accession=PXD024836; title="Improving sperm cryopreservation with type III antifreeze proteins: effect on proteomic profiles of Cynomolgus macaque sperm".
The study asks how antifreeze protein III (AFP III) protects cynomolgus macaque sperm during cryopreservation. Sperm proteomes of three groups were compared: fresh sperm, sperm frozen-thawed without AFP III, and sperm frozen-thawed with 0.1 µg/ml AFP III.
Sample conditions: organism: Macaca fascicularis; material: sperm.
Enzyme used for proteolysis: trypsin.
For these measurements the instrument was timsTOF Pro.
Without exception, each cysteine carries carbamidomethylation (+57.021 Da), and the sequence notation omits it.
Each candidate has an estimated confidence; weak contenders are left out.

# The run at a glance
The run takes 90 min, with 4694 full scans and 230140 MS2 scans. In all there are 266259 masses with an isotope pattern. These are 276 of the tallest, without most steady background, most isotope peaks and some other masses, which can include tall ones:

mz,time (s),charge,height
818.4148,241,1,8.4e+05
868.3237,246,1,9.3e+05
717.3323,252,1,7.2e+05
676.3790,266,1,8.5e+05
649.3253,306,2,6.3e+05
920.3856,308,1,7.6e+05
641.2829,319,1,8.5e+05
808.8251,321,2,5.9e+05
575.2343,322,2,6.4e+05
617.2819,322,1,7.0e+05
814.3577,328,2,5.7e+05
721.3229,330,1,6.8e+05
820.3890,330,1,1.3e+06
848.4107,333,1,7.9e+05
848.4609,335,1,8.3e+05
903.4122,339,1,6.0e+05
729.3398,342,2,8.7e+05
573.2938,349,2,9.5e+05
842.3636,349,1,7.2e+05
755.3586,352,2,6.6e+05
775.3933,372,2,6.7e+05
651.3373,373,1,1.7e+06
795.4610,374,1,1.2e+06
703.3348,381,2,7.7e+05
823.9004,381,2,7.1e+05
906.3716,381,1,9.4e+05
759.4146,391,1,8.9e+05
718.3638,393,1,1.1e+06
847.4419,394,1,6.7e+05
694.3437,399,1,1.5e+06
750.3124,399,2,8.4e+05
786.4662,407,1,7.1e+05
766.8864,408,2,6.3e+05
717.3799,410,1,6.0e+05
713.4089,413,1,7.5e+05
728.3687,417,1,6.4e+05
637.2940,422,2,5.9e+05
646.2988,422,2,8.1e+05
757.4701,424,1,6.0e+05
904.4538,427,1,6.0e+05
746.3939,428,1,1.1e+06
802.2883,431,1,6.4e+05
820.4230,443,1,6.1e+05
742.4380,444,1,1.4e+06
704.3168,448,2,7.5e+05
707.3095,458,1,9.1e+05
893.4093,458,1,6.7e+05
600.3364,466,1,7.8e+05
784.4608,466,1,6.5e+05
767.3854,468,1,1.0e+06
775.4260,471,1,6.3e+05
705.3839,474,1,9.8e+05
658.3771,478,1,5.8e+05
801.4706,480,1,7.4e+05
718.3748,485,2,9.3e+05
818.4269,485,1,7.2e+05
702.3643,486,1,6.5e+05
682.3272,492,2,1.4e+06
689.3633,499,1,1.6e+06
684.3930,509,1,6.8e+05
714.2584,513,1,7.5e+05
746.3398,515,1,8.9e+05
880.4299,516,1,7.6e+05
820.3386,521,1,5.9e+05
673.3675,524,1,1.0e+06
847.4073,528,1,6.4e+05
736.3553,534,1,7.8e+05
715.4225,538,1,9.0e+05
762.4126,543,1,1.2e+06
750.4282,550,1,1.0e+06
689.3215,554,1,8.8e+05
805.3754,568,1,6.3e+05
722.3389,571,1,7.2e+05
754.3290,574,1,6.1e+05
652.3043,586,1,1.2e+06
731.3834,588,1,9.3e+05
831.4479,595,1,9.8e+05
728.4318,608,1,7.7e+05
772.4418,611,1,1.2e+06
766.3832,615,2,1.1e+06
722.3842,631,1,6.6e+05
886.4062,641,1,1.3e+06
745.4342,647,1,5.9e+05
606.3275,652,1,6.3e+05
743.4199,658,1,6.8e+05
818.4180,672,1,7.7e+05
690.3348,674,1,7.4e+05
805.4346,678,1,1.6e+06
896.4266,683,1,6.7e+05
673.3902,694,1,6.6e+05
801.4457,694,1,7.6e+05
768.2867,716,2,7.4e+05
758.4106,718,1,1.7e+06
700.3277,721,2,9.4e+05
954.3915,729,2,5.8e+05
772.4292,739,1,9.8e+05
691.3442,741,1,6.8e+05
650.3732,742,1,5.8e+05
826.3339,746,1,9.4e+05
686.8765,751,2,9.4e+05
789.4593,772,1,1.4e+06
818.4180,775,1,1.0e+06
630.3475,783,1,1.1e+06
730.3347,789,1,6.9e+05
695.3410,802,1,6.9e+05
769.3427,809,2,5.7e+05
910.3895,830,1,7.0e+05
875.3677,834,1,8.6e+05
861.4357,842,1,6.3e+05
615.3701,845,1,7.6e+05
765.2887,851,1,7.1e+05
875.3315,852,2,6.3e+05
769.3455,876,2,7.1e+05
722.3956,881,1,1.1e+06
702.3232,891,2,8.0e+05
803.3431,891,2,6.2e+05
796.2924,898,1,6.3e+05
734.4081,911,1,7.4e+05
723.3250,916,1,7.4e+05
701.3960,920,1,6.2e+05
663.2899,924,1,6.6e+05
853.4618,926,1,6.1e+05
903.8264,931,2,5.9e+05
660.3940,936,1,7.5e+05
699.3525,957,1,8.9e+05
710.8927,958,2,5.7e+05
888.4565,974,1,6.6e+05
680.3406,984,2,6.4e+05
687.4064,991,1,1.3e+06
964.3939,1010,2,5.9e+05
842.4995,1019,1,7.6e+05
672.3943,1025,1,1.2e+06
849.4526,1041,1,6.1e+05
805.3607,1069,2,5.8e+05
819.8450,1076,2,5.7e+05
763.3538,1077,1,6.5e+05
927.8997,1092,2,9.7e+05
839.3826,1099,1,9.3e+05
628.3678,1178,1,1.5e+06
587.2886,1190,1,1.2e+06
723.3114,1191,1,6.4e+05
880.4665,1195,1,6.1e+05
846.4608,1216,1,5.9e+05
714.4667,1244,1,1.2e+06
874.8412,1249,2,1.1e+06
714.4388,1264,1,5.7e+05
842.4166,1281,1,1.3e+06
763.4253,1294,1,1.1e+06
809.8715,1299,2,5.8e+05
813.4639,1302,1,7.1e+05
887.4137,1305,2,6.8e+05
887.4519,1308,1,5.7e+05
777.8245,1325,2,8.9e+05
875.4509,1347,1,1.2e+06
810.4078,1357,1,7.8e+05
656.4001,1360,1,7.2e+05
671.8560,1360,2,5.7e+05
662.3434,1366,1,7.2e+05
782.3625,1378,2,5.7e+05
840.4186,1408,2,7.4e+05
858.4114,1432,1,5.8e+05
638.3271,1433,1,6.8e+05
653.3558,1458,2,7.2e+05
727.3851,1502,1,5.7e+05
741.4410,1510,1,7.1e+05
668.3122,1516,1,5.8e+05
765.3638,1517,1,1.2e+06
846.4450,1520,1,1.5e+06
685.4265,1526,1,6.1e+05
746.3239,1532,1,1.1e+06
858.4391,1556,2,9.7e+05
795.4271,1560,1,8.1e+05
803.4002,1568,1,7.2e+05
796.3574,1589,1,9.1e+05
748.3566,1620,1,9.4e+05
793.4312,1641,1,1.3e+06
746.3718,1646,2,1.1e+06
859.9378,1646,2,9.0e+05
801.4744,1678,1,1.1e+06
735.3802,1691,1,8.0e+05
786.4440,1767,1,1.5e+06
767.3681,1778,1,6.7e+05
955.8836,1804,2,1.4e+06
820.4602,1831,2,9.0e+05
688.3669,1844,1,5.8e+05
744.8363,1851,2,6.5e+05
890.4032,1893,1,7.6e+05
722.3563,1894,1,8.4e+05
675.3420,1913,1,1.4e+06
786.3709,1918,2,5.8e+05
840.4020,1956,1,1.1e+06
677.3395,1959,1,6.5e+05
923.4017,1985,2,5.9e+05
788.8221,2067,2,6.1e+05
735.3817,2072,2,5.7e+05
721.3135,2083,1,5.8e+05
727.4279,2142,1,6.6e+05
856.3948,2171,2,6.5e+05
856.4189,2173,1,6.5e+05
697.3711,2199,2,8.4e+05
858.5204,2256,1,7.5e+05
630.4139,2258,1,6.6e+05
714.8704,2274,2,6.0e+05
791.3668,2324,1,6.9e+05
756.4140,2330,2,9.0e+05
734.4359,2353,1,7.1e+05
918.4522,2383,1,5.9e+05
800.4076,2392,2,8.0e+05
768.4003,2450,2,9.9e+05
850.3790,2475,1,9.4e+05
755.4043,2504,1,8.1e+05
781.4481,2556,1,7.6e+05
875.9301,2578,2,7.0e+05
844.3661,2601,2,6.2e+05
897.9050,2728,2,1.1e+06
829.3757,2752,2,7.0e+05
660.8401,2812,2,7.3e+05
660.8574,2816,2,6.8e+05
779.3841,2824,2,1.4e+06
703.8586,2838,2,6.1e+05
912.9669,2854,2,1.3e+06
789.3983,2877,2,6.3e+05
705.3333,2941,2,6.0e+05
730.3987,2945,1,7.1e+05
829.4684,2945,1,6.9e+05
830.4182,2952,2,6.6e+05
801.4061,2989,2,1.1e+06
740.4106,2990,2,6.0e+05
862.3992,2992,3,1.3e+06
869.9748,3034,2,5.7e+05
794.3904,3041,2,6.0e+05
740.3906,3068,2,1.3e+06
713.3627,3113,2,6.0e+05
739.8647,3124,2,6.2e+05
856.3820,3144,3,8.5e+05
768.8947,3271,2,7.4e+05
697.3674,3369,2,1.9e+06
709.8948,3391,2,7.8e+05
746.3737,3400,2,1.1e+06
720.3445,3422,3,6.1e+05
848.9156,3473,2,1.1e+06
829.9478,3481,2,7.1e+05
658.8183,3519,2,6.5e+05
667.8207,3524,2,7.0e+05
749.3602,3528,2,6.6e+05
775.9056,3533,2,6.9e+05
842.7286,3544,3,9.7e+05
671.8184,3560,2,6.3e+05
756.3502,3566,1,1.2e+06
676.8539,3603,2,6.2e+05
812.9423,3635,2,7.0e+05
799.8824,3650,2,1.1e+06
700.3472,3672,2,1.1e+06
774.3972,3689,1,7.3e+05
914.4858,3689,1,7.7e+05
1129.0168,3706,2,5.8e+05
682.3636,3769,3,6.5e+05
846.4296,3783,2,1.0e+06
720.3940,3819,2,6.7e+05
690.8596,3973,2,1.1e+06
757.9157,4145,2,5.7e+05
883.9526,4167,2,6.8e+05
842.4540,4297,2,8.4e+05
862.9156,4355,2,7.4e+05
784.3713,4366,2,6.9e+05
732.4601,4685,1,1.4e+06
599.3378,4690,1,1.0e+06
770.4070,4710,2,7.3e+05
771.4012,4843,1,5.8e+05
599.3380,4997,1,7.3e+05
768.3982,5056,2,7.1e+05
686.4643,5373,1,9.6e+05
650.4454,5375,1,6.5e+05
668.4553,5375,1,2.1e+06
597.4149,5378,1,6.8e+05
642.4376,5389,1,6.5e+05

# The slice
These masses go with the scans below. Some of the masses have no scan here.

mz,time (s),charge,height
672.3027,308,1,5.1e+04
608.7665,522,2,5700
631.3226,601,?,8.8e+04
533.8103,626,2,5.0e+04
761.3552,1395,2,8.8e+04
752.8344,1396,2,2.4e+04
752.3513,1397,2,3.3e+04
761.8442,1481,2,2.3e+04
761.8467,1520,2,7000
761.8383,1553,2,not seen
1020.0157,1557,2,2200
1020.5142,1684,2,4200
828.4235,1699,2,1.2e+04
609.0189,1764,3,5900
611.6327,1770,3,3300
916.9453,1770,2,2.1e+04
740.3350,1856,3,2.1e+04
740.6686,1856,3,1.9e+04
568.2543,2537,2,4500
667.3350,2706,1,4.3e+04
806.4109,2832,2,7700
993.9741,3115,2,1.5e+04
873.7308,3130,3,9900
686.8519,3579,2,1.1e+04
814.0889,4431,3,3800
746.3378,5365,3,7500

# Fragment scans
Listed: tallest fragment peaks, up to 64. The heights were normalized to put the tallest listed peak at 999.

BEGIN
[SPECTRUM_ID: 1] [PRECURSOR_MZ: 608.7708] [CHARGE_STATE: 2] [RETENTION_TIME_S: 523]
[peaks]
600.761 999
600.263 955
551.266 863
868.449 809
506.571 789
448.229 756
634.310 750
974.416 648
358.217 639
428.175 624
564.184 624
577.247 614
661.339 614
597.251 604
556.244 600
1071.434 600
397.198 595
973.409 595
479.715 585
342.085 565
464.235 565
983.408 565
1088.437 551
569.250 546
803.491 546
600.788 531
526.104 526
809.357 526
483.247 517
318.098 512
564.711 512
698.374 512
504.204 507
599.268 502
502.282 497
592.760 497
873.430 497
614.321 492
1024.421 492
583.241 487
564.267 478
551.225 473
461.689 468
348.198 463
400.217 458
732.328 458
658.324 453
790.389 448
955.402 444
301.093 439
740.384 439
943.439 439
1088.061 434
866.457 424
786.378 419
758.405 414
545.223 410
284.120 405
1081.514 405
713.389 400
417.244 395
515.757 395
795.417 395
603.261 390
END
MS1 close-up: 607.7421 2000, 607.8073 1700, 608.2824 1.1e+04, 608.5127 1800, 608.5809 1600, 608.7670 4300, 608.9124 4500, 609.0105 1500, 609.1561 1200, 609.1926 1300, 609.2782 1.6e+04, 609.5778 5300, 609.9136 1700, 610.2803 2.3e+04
Proposed sequence: KDDSHWWSR, high, 95%
Peak labels:
428.18 → b4-H2O
448.23 → y3
583.24 → b5
600.26 → precursor-NH3^2
600.76 → precursor-NH3^2 isotope
634.31 → y4
955.40 → b7
973.41 → y7
974.42 → y7 isotope
1024.42 → b8-H2O
1071.43 → y8-NH3
1088.44 → y8

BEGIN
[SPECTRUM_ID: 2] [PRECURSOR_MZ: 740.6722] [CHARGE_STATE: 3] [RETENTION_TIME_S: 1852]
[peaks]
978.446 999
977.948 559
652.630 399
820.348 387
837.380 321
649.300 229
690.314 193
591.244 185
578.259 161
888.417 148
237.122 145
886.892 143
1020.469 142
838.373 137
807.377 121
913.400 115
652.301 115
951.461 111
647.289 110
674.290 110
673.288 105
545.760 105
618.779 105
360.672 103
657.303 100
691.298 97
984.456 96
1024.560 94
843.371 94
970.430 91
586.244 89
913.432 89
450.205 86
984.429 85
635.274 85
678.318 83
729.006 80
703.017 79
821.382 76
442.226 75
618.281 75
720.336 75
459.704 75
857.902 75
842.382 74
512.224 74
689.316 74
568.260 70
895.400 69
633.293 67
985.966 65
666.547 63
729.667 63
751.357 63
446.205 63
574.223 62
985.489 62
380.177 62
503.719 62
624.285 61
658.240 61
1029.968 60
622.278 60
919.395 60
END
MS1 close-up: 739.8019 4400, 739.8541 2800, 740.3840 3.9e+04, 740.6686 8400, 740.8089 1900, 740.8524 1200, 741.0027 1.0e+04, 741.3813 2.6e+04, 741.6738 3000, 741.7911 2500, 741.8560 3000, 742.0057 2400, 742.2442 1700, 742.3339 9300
Proposed sequence: not identified

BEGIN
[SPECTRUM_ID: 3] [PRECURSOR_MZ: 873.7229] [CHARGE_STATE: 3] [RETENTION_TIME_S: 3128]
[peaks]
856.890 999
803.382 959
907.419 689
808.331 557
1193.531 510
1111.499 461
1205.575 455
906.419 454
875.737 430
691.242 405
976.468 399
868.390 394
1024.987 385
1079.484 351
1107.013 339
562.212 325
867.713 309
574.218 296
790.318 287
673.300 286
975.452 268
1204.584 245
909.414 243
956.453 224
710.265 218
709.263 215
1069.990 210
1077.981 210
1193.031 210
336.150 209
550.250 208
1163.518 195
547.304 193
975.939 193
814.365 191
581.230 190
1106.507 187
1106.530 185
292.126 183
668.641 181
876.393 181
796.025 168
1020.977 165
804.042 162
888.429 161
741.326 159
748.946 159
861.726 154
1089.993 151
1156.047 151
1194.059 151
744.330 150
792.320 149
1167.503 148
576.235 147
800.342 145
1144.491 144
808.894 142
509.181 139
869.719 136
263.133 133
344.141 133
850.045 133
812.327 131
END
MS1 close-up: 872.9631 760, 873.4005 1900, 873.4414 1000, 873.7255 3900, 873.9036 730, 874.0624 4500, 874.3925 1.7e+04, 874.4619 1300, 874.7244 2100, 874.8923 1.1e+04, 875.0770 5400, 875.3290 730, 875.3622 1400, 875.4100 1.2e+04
Proposed sequence: AYTEDEVVSTDFVGDSHSSIFDAK, high, 90%
Peak labels:
336.15 → b3
344.14 → DEV internal
509.18 → YTED internal
562.21 → b5-H2O
691.24 → b6-H2O
709.26 → b6
790.32 → b7-H2O
808.33 → b7
850.05 → y23^3
856.89 → y16^2
867.71 → precursor-H2O^3
906.42 → y17^2
907.42 → b8
1077.98 → y20^2
1106.51 → y10
1163.52 → y11
1193.03 → y22^2
1193.53 → y22^2 isotope

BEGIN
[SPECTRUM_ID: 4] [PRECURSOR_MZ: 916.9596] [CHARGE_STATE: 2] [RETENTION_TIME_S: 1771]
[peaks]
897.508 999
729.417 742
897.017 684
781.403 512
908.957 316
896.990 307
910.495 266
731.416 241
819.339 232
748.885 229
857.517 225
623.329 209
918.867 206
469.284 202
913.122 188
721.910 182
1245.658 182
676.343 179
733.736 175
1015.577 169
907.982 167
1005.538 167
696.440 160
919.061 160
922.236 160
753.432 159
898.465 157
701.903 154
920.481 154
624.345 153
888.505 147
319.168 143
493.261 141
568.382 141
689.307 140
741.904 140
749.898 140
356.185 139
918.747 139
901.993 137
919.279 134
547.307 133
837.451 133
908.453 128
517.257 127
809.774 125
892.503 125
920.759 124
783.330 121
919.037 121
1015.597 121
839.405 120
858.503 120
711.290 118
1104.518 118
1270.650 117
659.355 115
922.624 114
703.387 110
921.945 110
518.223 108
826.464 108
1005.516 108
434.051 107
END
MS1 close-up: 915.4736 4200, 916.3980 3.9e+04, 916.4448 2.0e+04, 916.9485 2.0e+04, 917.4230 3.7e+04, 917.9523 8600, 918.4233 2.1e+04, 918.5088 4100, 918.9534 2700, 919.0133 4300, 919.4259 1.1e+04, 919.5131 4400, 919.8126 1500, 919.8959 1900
Proposed sequence: GVDSASATEGTKPSLLSGR, high, 85%
Peak labels:
319.17 → y3
623.33 → y12^2
689.31 → b8
729.42 → y7
748.89 → b16-H2O^2
781.40 → y16^2
857.52 → y8
907.98 → precursor-H2O^2
908.45 → precursor-NH3^2
1015.60 → y10
1104.52 → b12
1245.66 → y12

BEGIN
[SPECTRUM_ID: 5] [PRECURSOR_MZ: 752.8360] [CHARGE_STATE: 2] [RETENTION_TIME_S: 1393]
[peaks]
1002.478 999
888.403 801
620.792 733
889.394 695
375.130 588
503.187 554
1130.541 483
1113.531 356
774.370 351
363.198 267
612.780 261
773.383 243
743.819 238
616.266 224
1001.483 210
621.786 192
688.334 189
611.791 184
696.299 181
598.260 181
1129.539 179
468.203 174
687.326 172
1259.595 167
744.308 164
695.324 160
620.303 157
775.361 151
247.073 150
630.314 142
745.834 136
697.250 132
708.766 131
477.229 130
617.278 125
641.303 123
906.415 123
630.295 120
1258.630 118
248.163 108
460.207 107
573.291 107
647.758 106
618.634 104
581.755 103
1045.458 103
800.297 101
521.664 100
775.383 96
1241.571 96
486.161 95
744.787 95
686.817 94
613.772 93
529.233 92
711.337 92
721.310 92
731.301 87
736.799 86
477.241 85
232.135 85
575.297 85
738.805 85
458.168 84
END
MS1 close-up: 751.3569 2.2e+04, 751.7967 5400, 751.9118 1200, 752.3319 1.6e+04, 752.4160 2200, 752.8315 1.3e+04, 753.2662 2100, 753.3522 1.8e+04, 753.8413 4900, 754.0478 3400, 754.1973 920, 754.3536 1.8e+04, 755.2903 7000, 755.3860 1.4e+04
Proposed sequence: DMQQLDSNLN(-nh3)STR, low, 60%; DMQQLDSN(-nh3)LNSTR, very low, 10%
The fragments leave the site open.
Peak labels for the first candidate:
247.07 → b2
363.20 → y3
375.13 → b3
460.21 → y4
486.16 → b4-NH3
503.19 → b4
573.29 → y5
598.26 → b5-H2O
616.27 → b5
620.79 → y11-H2O^2
686.82 → y12-NH3^2
687.33 → y6
695.32 → y12^2
731.30 → b6
743.82 → precursor-H2O^2
744.31 → precursor-NH3^2
774.37 → y7
889.39 → y8
1002.48 → y9
1045.46 → b9
1113.53 → y10-NH3
1130.54 → y10
1241.57 → y11-NH3

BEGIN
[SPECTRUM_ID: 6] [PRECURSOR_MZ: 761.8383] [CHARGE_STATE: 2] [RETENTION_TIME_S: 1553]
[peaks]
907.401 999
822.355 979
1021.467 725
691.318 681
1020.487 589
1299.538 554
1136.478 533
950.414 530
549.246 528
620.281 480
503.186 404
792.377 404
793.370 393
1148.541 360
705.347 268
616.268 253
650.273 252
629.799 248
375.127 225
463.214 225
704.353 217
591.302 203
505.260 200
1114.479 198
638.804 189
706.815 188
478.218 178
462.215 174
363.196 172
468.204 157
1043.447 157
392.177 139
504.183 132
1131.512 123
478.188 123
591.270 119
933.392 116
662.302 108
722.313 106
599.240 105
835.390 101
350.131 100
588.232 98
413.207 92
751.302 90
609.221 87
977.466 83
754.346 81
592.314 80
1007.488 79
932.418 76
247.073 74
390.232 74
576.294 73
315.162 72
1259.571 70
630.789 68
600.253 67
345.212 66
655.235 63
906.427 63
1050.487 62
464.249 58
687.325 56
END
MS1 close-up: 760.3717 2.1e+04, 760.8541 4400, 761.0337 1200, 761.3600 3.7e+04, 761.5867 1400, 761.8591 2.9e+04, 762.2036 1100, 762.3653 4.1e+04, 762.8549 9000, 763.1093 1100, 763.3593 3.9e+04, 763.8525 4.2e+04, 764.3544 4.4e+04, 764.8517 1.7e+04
Proposed sequence: DMQQLDSNLN(deam)STR, very high, 99%
Peak labels:
247.07 → b2
315.16 → SNL internal
363.20 → y3
375.13 → b3
478.22 → y4
503.19 → b4
591.30 → y5
599.24 → b5-NH3
616.27 → b5
629.80 → y11-H2O^2
638.80 → y11^2
687.33 → y6-H2O
705.35 → y6
792.38 → y7
907.40 → y8
1020.49 → y9
1131.51 → y10-NH3
1148.54 → y10
1259.57 → y11-NH3

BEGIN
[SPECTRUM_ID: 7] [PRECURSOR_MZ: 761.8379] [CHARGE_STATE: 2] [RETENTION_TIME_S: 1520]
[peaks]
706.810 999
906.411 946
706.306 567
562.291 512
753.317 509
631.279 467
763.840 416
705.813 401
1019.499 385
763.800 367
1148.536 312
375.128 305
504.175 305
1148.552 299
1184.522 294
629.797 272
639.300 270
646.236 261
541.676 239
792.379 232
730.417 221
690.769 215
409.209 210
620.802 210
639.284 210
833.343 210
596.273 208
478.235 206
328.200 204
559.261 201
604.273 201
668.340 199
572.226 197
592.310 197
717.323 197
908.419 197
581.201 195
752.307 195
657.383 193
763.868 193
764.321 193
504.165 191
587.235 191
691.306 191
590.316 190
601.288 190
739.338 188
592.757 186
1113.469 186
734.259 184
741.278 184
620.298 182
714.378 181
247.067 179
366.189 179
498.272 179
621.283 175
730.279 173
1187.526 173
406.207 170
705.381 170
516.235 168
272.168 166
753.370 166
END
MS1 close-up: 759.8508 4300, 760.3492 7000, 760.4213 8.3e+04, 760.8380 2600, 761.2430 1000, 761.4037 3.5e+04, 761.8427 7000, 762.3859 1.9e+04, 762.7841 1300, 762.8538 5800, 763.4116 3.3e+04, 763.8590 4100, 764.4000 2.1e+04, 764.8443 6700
The same precursor as scan 6. A modification may sit on another residue here, which would move the fragments between the two sites. Recurring here: scan 6's b2, b3 and y10.
Proposed sequence: DMQQ(deam)LDSNLNSTR, low, 55%
Peak labels:
247.07 → b2
375.13 → b3
504.18 → b4
590.32 → y5
629.80 → y11-H2O^2
753.32 → precursor-NH3^2
906.41 → y8
1019.50 → y9
1148.55 → y10

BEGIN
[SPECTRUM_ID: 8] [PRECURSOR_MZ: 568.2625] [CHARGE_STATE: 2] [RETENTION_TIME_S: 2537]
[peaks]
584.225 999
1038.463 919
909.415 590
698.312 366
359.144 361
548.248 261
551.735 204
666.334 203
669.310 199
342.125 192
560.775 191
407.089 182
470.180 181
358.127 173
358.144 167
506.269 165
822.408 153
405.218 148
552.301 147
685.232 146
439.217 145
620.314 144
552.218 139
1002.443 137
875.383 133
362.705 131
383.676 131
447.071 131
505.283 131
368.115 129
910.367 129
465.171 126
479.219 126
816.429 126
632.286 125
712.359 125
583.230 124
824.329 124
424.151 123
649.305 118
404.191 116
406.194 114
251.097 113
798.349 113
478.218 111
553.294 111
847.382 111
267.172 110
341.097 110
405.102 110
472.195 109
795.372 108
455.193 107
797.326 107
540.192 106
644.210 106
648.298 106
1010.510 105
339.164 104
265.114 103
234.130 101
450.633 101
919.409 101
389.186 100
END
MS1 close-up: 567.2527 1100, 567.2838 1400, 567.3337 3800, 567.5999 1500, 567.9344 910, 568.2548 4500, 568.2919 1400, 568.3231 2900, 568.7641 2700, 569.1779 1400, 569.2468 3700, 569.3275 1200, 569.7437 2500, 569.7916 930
Proposed sequence: PEDQNLYEK, very high, 99%
Peak labels:
342.13 → b3
389.19 → y6-NH3^2
406.19 → LYE internal
439.22 → y3
470.18 → b4
552.30 → y4
584.23 → b5
649.31 → y5-NH3
666.33 → y5
909.42 → y7
1038.46 → y8

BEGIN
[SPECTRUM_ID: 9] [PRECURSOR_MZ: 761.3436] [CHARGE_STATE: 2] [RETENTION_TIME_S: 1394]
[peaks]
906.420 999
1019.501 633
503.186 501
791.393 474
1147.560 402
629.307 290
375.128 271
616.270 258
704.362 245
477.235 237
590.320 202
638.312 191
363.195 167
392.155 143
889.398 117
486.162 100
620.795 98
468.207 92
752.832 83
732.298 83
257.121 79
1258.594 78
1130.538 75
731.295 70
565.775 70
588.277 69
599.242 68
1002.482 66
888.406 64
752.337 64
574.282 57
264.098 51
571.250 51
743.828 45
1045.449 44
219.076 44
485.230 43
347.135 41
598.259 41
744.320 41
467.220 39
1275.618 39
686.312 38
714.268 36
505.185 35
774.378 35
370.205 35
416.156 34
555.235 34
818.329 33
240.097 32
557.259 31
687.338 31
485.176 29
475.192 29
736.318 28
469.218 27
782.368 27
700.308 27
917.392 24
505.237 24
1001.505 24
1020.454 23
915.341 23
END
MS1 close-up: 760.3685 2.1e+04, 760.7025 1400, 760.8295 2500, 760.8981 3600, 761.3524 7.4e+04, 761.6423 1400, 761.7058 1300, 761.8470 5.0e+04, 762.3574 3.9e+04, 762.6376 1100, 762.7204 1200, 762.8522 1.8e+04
Against scan 6, the neutral mass is about 0.99 Da lighter. Shared peaks include scan 6's b3, b4, b5 and y3. Shifted by that mass: scan 6's y4 to 477.24, y5 to 590.32, y6 to 704.36, y7 to 791.39, y8 to 906.42.
Proposed sequence: DMQQLDSNLNSTR, very high, 99%
Peak labels:
219.08 → a2
257.12 → QQ internal
347.14 → a3
363.20 → y3
370.21 → QQL internal
375.13 → b3
475.19 → a4
477.24 → y4
485.18 → b4-H2O
485.23 → QQLD internal
486.16 → b4-NH3
503.19 → b4
565.78 → y10-NH3^2
574.28 → y10^2
588.28 → a5
590.32 → y5
598.26 → b5-H2O
599.24 → b5-NH3
616.27 → b5
629.31 → y11-H2O^2
638.31 → y11^2
687.34 → y6-NH3
704.36 → y6
714.27 → b6-NH3
731.30 → b6
752.34 → precursor-H2O^2
752.83 → precursor-NH3^2
791.39 → y7
818.33 → b7
888.41 → y8-H2O
889.40 → y8-NH3
906.42 → y8
915.34 → b8-NH3
1002.48 → y9-NH3
1019.50 → y9
1045.45 → b9
1130.54 → y10-NH3
1147.56 → y10
1258.59 → y11-NH3
1275.62 → y11

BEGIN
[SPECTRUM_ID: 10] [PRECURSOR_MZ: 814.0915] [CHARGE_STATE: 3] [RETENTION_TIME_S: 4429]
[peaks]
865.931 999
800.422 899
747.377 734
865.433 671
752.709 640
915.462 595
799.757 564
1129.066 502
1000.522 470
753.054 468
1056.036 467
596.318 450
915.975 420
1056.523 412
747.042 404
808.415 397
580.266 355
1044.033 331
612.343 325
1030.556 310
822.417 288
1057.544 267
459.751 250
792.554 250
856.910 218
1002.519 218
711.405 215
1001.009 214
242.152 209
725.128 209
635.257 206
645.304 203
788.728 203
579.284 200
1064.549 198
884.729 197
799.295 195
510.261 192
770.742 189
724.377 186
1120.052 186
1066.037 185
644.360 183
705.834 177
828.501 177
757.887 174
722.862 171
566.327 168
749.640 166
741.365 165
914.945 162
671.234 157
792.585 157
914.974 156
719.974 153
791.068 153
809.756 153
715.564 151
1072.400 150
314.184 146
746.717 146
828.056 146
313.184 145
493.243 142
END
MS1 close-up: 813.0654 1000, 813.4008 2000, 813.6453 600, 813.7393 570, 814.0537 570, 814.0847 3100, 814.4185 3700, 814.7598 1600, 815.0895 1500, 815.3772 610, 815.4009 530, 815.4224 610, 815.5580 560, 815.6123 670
Proposed sequence: ALQQK(carb)VSQAFEHLCLLQEVR, low, 40%
Peak labels:
313.18 → b3
612.34 → b5
644.36 → y5
711.41 → b6
757.89 → y12^2
808.42 → precursor-NH3^3
856.91 → y14-NH3^2
865.43 → y14^2
865.93 → y14^2 isotope
914.97 → y15^2
1000.52 → y16^2
1030.56 → y8
1056.04 → y17-NH3^2
1064.55 → y17^2
1120.05 → y18-NH3^2

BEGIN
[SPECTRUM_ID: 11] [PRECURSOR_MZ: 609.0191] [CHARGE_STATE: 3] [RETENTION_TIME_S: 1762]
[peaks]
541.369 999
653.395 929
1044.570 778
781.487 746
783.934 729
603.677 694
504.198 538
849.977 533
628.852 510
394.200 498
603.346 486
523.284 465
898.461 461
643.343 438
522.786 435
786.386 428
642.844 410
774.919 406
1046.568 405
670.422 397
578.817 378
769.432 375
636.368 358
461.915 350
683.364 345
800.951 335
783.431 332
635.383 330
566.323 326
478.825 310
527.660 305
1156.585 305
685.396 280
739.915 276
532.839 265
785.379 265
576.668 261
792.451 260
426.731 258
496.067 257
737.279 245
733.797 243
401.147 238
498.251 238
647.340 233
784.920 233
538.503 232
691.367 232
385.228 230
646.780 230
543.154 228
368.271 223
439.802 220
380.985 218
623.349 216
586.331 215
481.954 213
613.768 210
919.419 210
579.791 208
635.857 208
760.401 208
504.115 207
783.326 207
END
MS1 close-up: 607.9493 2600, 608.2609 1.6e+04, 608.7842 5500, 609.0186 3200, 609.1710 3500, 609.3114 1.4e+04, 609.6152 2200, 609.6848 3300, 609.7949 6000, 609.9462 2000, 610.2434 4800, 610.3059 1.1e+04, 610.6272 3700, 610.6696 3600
Proposed sequence: KPNSILKPDYQPLAIK, high, 90%
Peak labels:
522.79 → y9^2
523.28 → b5-NH3
541.37 → y5
566.32 → y15^3
578.82 → b10^2
603.35 → precursor-NH3^3
603.68 → precursor-NH3^3 isotope
635.38 → b6-H2O
636.37 → b6-NH3
642.84 → b11^2
643.34 → b11^2 isotope
653.40 → b6
691.37 → b12^2
774.92 → b14-NH3^2
781.49 → b7
783.43 → b14^2
1044.57 → y9

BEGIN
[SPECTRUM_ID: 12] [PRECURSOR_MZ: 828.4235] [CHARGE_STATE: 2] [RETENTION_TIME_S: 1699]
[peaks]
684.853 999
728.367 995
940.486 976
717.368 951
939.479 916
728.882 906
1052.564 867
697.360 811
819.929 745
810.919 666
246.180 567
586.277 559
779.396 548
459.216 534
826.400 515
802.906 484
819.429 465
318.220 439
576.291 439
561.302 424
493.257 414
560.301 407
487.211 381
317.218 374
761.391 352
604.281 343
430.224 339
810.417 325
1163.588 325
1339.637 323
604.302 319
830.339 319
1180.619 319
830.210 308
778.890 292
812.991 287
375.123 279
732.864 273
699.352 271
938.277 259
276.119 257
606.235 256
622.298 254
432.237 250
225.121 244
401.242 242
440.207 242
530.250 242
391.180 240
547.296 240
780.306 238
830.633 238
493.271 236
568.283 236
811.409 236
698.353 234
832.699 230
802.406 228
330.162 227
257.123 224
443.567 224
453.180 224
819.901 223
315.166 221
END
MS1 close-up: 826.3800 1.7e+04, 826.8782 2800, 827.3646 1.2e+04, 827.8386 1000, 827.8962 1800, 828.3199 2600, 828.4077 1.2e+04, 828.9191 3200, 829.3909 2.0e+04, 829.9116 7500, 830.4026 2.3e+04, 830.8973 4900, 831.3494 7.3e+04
Proposed sequence: VTSSTQILEHQDAVK, very high, 99%
Peak labels:
246.18 → y2
276.12 → TSS internal
317.22 → y3
430.22 → STQI internal
432.24 → y4
493.27 → ILEH internal
560.30 → y5
576.29 → a6
586.28 → b6-H2O
604.28 → b6
604.30 → b11-NH3^2
684.85 → y12^2
697.36 → y6
699.35 → b7-H2O
717.37 → b7
728.37 → y13^2
778.89 → y14^2
779.40 → y14^2 isotope
819.43 → precursor-H2O^2
819.93 → precursor-NH3^2
826.40 → y7
939.48 → y8
940.49 → y8 isotope
1052.56 → y9
1163.59 → y10-NH3
1180.62 → y10
1339.64 → b12

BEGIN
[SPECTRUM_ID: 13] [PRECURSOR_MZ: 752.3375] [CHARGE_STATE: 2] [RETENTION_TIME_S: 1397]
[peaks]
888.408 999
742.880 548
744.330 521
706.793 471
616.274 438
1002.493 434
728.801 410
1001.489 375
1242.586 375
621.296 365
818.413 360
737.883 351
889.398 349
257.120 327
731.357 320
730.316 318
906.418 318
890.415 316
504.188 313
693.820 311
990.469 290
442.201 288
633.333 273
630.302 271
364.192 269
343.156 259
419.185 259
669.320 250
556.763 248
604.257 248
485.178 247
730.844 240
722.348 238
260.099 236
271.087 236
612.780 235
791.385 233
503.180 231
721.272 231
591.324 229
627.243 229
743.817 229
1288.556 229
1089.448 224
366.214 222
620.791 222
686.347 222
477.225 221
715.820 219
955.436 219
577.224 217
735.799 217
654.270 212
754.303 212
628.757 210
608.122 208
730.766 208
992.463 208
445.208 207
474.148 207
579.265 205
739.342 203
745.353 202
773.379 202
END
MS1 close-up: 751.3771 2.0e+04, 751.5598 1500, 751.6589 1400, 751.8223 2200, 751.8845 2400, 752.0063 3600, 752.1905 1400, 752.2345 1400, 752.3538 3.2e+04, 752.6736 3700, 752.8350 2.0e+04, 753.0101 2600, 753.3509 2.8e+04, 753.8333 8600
Proposed sequence: DMQQLDSNLNST(-h2o)R, very low, 25%; DMQQLDSNLNS(-h2o)TR, very low, 15%
The fragments leave the site open.
Peak labels for the first candidate:
442.20 → y4-NH3
485.18 → b4-H2O
503.18 → b4
556.76 → y10-NH3^2
616.27 → b5
620.79 → y11-NH3^2
669.32 → y6-NH3
686.35 → y6
743.82 → precursor-NH3^2
773.38 → y7
888.41 → y8
1001.49 → y9
1002.49 → y9 isotope

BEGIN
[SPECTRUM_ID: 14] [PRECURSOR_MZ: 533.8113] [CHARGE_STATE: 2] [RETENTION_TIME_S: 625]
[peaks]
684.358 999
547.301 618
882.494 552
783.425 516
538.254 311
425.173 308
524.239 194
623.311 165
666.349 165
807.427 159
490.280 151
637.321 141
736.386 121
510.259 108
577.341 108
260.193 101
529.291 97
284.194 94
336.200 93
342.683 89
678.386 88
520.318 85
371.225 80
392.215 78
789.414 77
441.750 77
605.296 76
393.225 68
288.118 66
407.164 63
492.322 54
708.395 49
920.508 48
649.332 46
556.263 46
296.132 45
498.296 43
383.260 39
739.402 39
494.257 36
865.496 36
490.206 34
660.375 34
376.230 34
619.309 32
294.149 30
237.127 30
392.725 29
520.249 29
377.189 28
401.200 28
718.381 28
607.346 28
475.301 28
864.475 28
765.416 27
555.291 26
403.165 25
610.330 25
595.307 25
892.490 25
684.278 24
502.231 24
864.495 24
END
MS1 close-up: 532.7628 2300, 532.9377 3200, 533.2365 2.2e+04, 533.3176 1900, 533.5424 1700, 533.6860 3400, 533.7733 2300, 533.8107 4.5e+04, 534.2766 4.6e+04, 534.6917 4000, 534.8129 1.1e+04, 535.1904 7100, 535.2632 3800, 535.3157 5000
Proposed sequence: AIVVHGTELK, very high, 99%
Peak labels:
260.19 → y2
284.19 → b3
288.12 → GTE internal
296.13 → HGT internal
336.20 → VVH internal
342.68 → y6^2
371.23 → y3-H2O
383.26 → b4
392.22 → y7^2
401.20 → GTEL internal
425.17 → HGTE internal
441.75 → y8^2
490.28 → y4
492.32 → a5
498.30 → y9^2
520.32 → b5
529.29 → y5-H2O
547.30 → y5
577.34 → b6
660.38 → b7-H2O
666.35 → y6-H2O
678.39 → b7
684.36 → y6
765.42 → y7-H2O
783.43 → y7
789.41 → b8-H2O
807.43 → b8
864.48 → y8-H2O
882.49 → y8
920.51 → b9

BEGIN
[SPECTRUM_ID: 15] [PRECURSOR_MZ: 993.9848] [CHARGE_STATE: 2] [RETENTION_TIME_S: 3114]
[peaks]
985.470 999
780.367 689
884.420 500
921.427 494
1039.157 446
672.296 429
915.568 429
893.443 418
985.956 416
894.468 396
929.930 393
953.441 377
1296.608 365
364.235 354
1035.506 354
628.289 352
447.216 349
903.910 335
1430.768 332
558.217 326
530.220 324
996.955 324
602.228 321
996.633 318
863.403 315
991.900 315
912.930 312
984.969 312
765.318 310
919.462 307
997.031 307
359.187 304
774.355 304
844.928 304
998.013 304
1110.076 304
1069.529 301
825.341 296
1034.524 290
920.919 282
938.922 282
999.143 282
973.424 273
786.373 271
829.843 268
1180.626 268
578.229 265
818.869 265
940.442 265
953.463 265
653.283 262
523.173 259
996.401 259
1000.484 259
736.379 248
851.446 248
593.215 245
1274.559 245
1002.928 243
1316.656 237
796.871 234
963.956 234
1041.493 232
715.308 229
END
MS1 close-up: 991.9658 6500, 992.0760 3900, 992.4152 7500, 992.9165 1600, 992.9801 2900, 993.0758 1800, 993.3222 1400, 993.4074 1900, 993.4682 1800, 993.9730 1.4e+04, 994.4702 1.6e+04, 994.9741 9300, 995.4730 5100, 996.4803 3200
Proposed sequence: NGQEELHIISMETTSIGK, very low, 30%
Peak labels:
530.22 → a5
558.22 → b5
653.28 → b6-H2O
893.44 → a8
921.43 → b8
953.46 → y9
984.97 → precursor-H2O^2
985.47 → precursor-NH3^2
1034.52 → b9

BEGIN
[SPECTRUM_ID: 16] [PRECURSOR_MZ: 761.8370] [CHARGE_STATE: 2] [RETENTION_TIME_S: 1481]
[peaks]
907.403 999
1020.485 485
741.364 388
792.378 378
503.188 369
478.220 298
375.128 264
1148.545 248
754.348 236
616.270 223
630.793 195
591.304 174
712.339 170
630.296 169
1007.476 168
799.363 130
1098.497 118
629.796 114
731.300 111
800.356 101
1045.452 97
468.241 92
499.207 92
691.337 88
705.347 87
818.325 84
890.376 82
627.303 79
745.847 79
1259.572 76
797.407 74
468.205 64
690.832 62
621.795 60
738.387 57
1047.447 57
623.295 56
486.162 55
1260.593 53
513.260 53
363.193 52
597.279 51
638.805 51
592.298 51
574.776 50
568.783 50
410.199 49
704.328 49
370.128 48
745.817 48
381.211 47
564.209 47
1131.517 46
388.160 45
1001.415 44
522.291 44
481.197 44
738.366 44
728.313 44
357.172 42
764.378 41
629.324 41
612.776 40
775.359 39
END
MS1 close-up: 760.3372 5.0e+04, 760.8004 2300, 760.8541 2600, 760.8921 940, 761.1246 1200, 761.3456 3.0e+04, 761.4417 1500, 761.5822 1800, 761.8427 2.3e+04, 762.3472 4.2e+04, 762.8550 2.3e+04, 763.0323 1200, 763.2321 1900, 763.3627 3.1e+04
Same precursor as scan 6. The peaks in common include scan 6's y4, y5, y6, y7, y8, y9, y10 and y11^2.
Proposed sequence: DMQQLDSNLN(deam)STR, very high, 98%
Peak labels:
357.17 → QLD internal
363.19 → y3
375.13 → b3
388.16 → MQQ internal
478.22 → y4
486.16 → b4-NH3
503.19 → b4
574.78 → y10^2
591.30 → y5
616.27 → b5
629.80 → y11-H2O^2
630.30 → y11-NH3^2
630.79 → y11-NH3^2 isotope
638.81 → y11^2
704.33 → y12^2
705.35 → y6
731.30 → b6
775.36 → y7-NH3
792.38 → y7
818.33 → b7
890.38 → y8-NH3
907.40 → y8
1020.49 → y9
1045.45 → b9
1131.52 → y10-NH3
1148.55 → y10
1259.57 → y11-NH3

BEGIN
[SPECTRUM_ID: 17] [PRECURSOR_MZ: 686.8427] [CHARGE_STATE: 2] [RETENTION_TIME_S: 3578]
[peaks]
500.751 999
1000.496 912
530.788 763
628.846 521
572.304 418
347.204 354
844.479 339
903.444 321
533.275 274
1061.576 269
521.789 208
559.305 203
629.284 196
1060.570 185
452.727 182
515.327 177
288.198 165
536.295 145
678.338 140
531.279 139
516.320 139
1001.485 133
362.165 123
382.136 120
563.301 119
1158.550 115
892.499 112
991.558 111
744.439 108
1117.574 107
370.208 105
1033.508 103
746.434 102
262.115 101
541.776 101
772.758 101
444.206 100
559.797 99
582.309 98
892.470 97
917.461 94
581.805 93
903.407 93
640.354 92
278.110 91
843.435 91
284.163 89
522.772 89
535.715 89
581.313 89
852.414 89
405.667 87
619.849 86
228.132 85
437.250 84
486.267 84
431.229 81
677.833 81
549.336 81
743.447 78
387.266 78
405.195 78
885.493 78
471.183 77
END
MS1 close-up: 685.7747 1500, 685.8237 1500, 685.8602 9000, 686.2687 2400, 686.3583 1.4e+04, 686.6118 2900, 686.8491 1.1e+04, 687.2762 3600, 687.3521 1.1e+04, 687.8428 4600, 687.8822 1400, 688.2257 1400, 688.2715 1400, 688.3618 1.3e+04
Proposed sequence: LTS(ph)FTDLQVIR, very high, 98%
Peak labels:
284.16 → b3-H3PO4
288.20 → y2
382.14 → b3
387.27 → y3
431.23 → b4-H3PO4
515.33 → y4
530.79 → y9-H3PO4^2
581.31 → y10-H3PO4^2
677.83 → precursor-H2O^2
678.34 → precursor-NH3^2
743.45 → y6
844.48 → y7
991.56 → y8
1060.57 → y9-H3PO4
1158.55 → y9

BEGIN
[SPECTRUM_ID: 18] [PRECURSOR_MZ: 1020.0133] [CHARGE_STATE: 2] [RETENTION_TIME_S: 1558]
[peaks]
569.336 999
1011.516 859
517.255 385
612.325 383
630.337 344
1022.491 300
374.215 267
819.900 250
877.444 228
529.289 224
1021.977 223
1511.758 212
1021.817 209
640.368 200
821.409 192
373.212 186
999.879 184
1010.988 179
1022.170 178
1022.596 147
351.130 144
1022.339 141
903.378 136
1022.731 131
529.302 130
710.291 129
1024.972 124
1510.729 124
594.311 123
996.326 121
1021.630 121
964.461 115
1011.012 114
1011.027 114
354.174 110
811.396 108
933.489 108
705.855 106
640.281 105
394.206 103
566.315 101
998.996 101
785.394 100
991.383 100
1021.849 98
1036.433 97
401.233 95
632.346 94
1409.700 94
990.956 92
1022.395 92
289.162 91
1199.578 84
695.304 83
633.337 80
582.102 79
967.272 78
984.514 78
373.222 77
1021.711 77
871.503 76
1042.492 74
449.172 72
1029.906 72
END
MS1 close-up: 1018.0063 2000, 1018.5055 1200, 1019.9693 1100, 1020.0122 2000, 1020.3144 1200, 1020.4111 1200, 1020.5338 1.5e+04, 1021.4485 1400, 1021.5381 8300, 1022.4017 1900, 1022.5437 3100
Proposed sequence: SSLIQTPNQSSQQAPVTPR, high, 90%
Peak labels:
373.22 → y3
401.23 → b4
529.30 → b5
569.34 → y5
612.33 → b6-H2O
630.34 → b6
640.37 → y6
811.40 → y15-NH3^2
819.90 → y15^2
1011.03 → precursor-H2O^2
1011.52 → precursor-NH3^2
1409.70 → y13
1510.73 → y14

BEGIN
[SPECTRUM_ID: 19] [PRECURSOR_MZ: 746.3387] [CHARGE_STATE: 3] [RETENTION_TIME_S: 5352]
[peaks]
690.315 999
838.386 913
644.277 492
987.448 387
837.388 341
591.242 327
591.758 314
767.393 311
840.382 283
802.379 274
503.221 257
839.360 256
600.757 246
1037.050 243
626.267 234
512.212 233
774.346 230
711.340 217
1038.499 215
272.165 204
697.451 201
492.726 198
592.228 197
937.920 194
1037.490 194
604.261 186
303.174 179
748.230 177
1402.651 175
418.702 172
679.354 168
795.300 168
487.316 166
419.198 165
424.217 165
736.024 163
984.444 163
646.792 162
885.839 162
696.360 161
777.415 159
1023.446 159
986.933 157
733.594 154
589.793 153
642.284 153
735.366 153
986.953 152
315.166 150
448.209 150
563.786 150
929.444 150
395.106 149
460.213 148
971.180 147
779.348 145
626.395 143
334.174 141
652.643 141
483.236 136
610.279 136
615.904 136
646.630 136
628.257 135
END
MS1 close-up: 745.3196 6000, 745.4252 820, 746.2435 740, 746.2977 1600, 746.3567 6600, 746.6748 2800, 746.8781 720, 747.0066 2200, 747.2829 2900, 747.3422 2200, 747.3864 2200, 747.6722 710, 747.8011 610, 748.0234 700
Proposed sequence: YTPSGHAGAAASESLFVSNHAY, high, 90%
Peak labels:
334.17 → a3
419.20 → y7^2
448.21 → b10-H2O^2
492.73 → b11^2
591.24 → y5
591.76 → b13-H2O^2
600.76 → b13^2
644.28 → b14^2
690.32 → y6
774.35 → b16^2
837.39 → y7
929.44 → y19-H2O^2
984.44 → b11
986.95 → y20^2
1037.49 → y9
1038.50 → y9 isotope

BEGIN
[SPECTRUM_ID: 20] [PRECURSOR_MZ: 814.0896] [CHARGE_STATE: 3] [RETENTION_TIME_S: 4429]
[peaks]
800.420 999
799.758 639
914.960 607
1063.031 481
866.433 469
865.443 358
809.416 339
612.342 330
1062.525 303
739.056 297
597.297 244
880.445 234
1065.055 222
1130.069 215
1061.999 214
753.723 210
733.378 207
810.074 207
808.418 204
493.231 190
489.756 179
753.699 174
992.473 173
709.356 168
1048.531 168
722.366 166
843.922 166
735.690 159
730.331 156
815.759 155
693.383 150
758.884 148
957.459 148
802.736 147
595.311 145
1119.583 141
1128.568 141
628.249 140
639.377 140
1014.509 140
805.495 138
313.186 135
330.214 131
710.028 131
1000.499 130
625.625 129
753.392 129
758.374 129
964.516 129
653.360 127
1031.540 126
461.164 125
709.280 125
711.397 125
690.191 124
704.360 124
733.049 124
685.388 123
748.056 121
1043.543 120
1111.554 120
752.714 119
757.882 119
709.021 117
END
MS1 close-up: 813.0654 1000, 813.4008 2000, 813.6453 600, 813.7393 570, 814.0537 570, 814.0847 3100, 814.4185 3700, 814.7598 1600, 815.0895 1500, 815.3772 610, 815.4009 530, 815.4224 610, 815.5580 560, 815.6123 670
Proposed sequence: ALQQK(carb)VSQAFEHLCLLQEVR, low, 40%
Peak labels:
313.19 → b3
595.31 → b5-NH3
612.34 → b5
710.03 → y17^3
711.40 → b6
722.37 → y11^2
752.71 → y18^3
753.39 → b13-H2O^2
757.88 → y12^2
808.42 → precursor-NH3^3
914.96 → y15^2
1000.50 → y16^2
1128.57 → y18^2

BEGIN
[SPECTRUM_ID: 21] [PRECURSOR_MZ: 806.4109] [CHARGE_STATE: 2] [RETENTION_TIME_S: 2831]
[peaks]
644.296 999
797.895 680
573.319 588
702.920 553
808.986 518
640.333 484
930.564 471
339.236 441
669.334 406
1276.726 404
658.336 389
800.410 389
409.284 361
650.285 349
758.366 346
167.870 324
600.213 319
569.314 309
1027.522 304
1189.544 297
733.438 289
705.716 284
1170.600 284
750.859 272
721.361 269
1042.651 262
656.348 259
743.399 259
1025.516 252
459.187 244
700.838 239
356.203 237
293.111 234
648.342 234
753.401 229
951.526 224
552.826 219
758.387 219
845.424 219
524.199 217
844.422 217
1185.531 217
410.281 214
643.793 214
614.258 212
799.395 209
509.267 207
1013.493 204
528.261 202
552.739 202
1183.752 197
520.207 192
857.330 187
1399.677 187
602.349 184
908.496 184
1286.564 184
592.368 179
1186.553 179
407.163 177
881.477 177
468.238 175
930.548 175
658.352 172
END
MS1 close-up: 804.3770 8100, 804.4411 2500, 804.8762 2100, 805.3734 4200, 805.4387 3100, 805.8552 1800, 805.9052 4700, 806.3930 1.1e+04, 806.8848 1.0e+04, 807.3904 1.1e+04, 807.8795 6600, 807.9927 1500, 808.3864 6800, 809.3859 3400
Proposed sequence: VLITCAWQNEIHK, high, 85%
Peak labels:
509.27 → y4-NH3
640.33 → y5
643.79 → y10^2
658.35 → b6
797.90 → precursor-NH3^2
844.42 → b7
845.42 → b7 isotope
1185.53 → y9

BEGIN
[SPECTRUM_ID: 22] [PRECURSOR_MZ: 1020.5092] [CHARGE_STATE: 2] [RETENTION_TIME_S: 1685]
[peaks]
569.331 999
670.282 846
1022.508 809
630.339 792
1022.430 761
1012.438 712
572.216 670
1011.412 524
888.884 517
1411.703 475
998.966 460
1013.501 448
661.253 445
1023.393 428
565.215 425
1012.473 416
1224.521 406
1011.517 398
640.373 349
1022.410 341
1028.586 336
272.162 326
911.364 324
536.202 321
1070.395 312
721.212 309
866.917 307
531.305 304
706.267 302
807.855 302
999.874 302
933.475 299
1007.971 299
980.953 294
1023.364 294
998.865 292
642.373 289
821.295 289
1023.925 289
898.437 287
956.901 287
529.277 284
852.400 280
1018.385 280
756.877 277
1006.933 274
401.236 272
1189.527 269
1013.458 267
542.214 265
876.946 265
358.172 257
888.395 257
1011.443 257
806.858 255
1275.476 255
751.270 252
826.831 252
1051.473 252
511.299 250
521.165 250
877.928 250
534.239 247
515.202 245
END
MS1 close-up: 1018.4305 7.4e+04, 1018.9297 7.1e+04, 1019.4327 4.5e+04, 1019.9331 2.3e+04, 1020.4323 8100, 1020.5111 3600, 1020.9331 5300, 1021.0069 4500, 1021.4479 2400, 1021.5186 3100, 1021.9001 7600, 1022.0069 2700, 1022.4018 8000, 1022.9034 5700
Proposed sequence: SSLIQTPN(deam)QSSQQAPVTPR, very low, 20%; SSLIQTPNQ(deam)SSQQAPVTPR, very low, 10%; SSLIQTPNQSSQQ(deam)APVTPR, very low, 10%; SSLIQTPNQSSQ(deam)QAPVTPR, very low, 5%
The fragments leave the site open.
Peak labels for the first candidate:
401.24 → b4
569.33 → y5
630.34 → b6
640.37 → y6
876.95 → y16^2
933.48 → y17^2
1011.52 → precursor-H2O^2

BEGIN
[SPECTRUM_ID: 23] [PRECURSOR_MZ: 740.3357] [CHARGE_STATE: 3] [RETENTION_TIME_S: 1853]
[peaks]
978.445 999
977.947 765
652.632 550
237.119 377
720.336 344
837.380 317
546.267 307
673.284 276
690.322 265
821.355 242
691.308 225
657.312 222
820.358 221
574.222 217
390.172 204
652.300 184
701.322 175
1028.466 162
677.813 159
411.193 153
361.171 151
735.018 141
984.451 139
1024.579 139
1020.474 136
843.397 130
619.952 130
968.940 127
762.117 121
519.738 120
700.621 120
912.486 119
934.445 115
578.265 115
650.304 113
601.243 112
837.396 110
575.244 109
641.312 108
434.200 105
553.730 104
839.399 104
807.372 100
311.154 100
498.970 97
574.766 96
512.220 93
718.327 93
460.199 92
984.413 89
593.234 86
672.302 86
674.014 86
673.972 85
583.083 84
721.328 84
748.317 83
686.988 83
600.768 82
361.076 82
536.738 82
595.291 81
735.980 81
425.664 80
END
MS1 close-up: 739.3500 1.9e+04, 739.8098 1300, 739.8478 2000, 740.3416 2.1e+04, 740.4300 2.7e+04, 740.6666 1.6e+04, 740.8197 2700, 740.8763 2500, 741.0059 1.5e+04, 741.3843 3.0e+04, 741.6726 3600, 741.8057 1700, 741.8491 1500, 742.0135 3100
Proposed sequence: YTPSGHAGAAASES(-h2o)LFVSNHAY, very low, 20%; YTPSGHAGAAASE(-h2o)SLFVSNHAY, very low, 10%; YTPSGHAGAAAS(-h2o)ESLFVSNHAY, very low, 5%
The fragments leave the site open.
Peak labels for the first candidate:
237.12 → a2
390.17 → y3
574.22 → y5-NH3
574.77 → y10^2
600.77 → b13^2
619.95 → y19^3
652.30 → y20^3
672.30 → y6-H2O
673.28 → y6-NH3
690.32 → y6
820.36 → y7-NH3
837.40 → y7
968.94 → y20-H2O^2
977.95 → y20^2
978.45 → y20^2 isotope
984.45 → b11
1028.47 → y21^2

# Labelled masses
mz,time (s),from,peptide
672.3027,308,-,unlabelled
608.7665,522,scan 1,KDDSHWWSR
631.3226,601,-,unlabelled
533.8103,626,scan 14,AIVVHGTELK
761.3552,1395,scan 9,DMQQLDSNLNSTR
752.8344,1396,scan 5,DMQQLDSNLN(-nh3)STR (uncertain)
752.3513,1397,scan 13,DMQQLDSNLNST(-h2o)R (only a guess)
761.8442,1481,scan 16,DMQQLDSNLN(deam)STR
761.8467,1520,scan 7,DMQQ(deam)LDSNLNSTR (uncertain)
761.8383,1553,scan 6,DMQQLDSNLN(deam)STR
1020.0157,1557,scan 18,SSLIQTPNQSSQQAPVTPR
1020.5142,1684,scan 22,SSLIQTPN(deam)QSSQQAPVTPR (only a guess)
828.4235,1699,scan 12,VTSSTQILEHQDAVK
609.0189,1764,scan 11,KPNSILKPDYQPLAIK
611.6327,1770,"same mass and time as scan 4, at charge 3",GVDSASATEGTKPSLLSGR
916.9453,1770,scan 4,GVDSASATEGTKPSLLSGR
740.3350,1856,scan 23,YTPSGHAGAAASES(-h2o)LFVSNHAY (only a guess)
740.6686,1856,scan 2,unlabelled
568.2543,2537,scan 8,PEDQNLYEK
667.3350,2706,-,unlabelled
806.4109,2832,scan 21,VLITCAWQNEIHK
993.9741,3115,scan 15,NGQEELHIISMETTSIGK (only a guess)
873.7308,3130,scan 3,AYTEDEVVSTDFVGDSHSSIFDAK
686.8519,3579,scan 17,LTS(ph)FTDLQVIR
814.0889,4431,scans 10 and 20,ALQQK(carb)VSQAFEHLCLLQEVR (only a guess)
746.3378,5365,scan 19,YTPSGHAGAAASESLFVSNHAY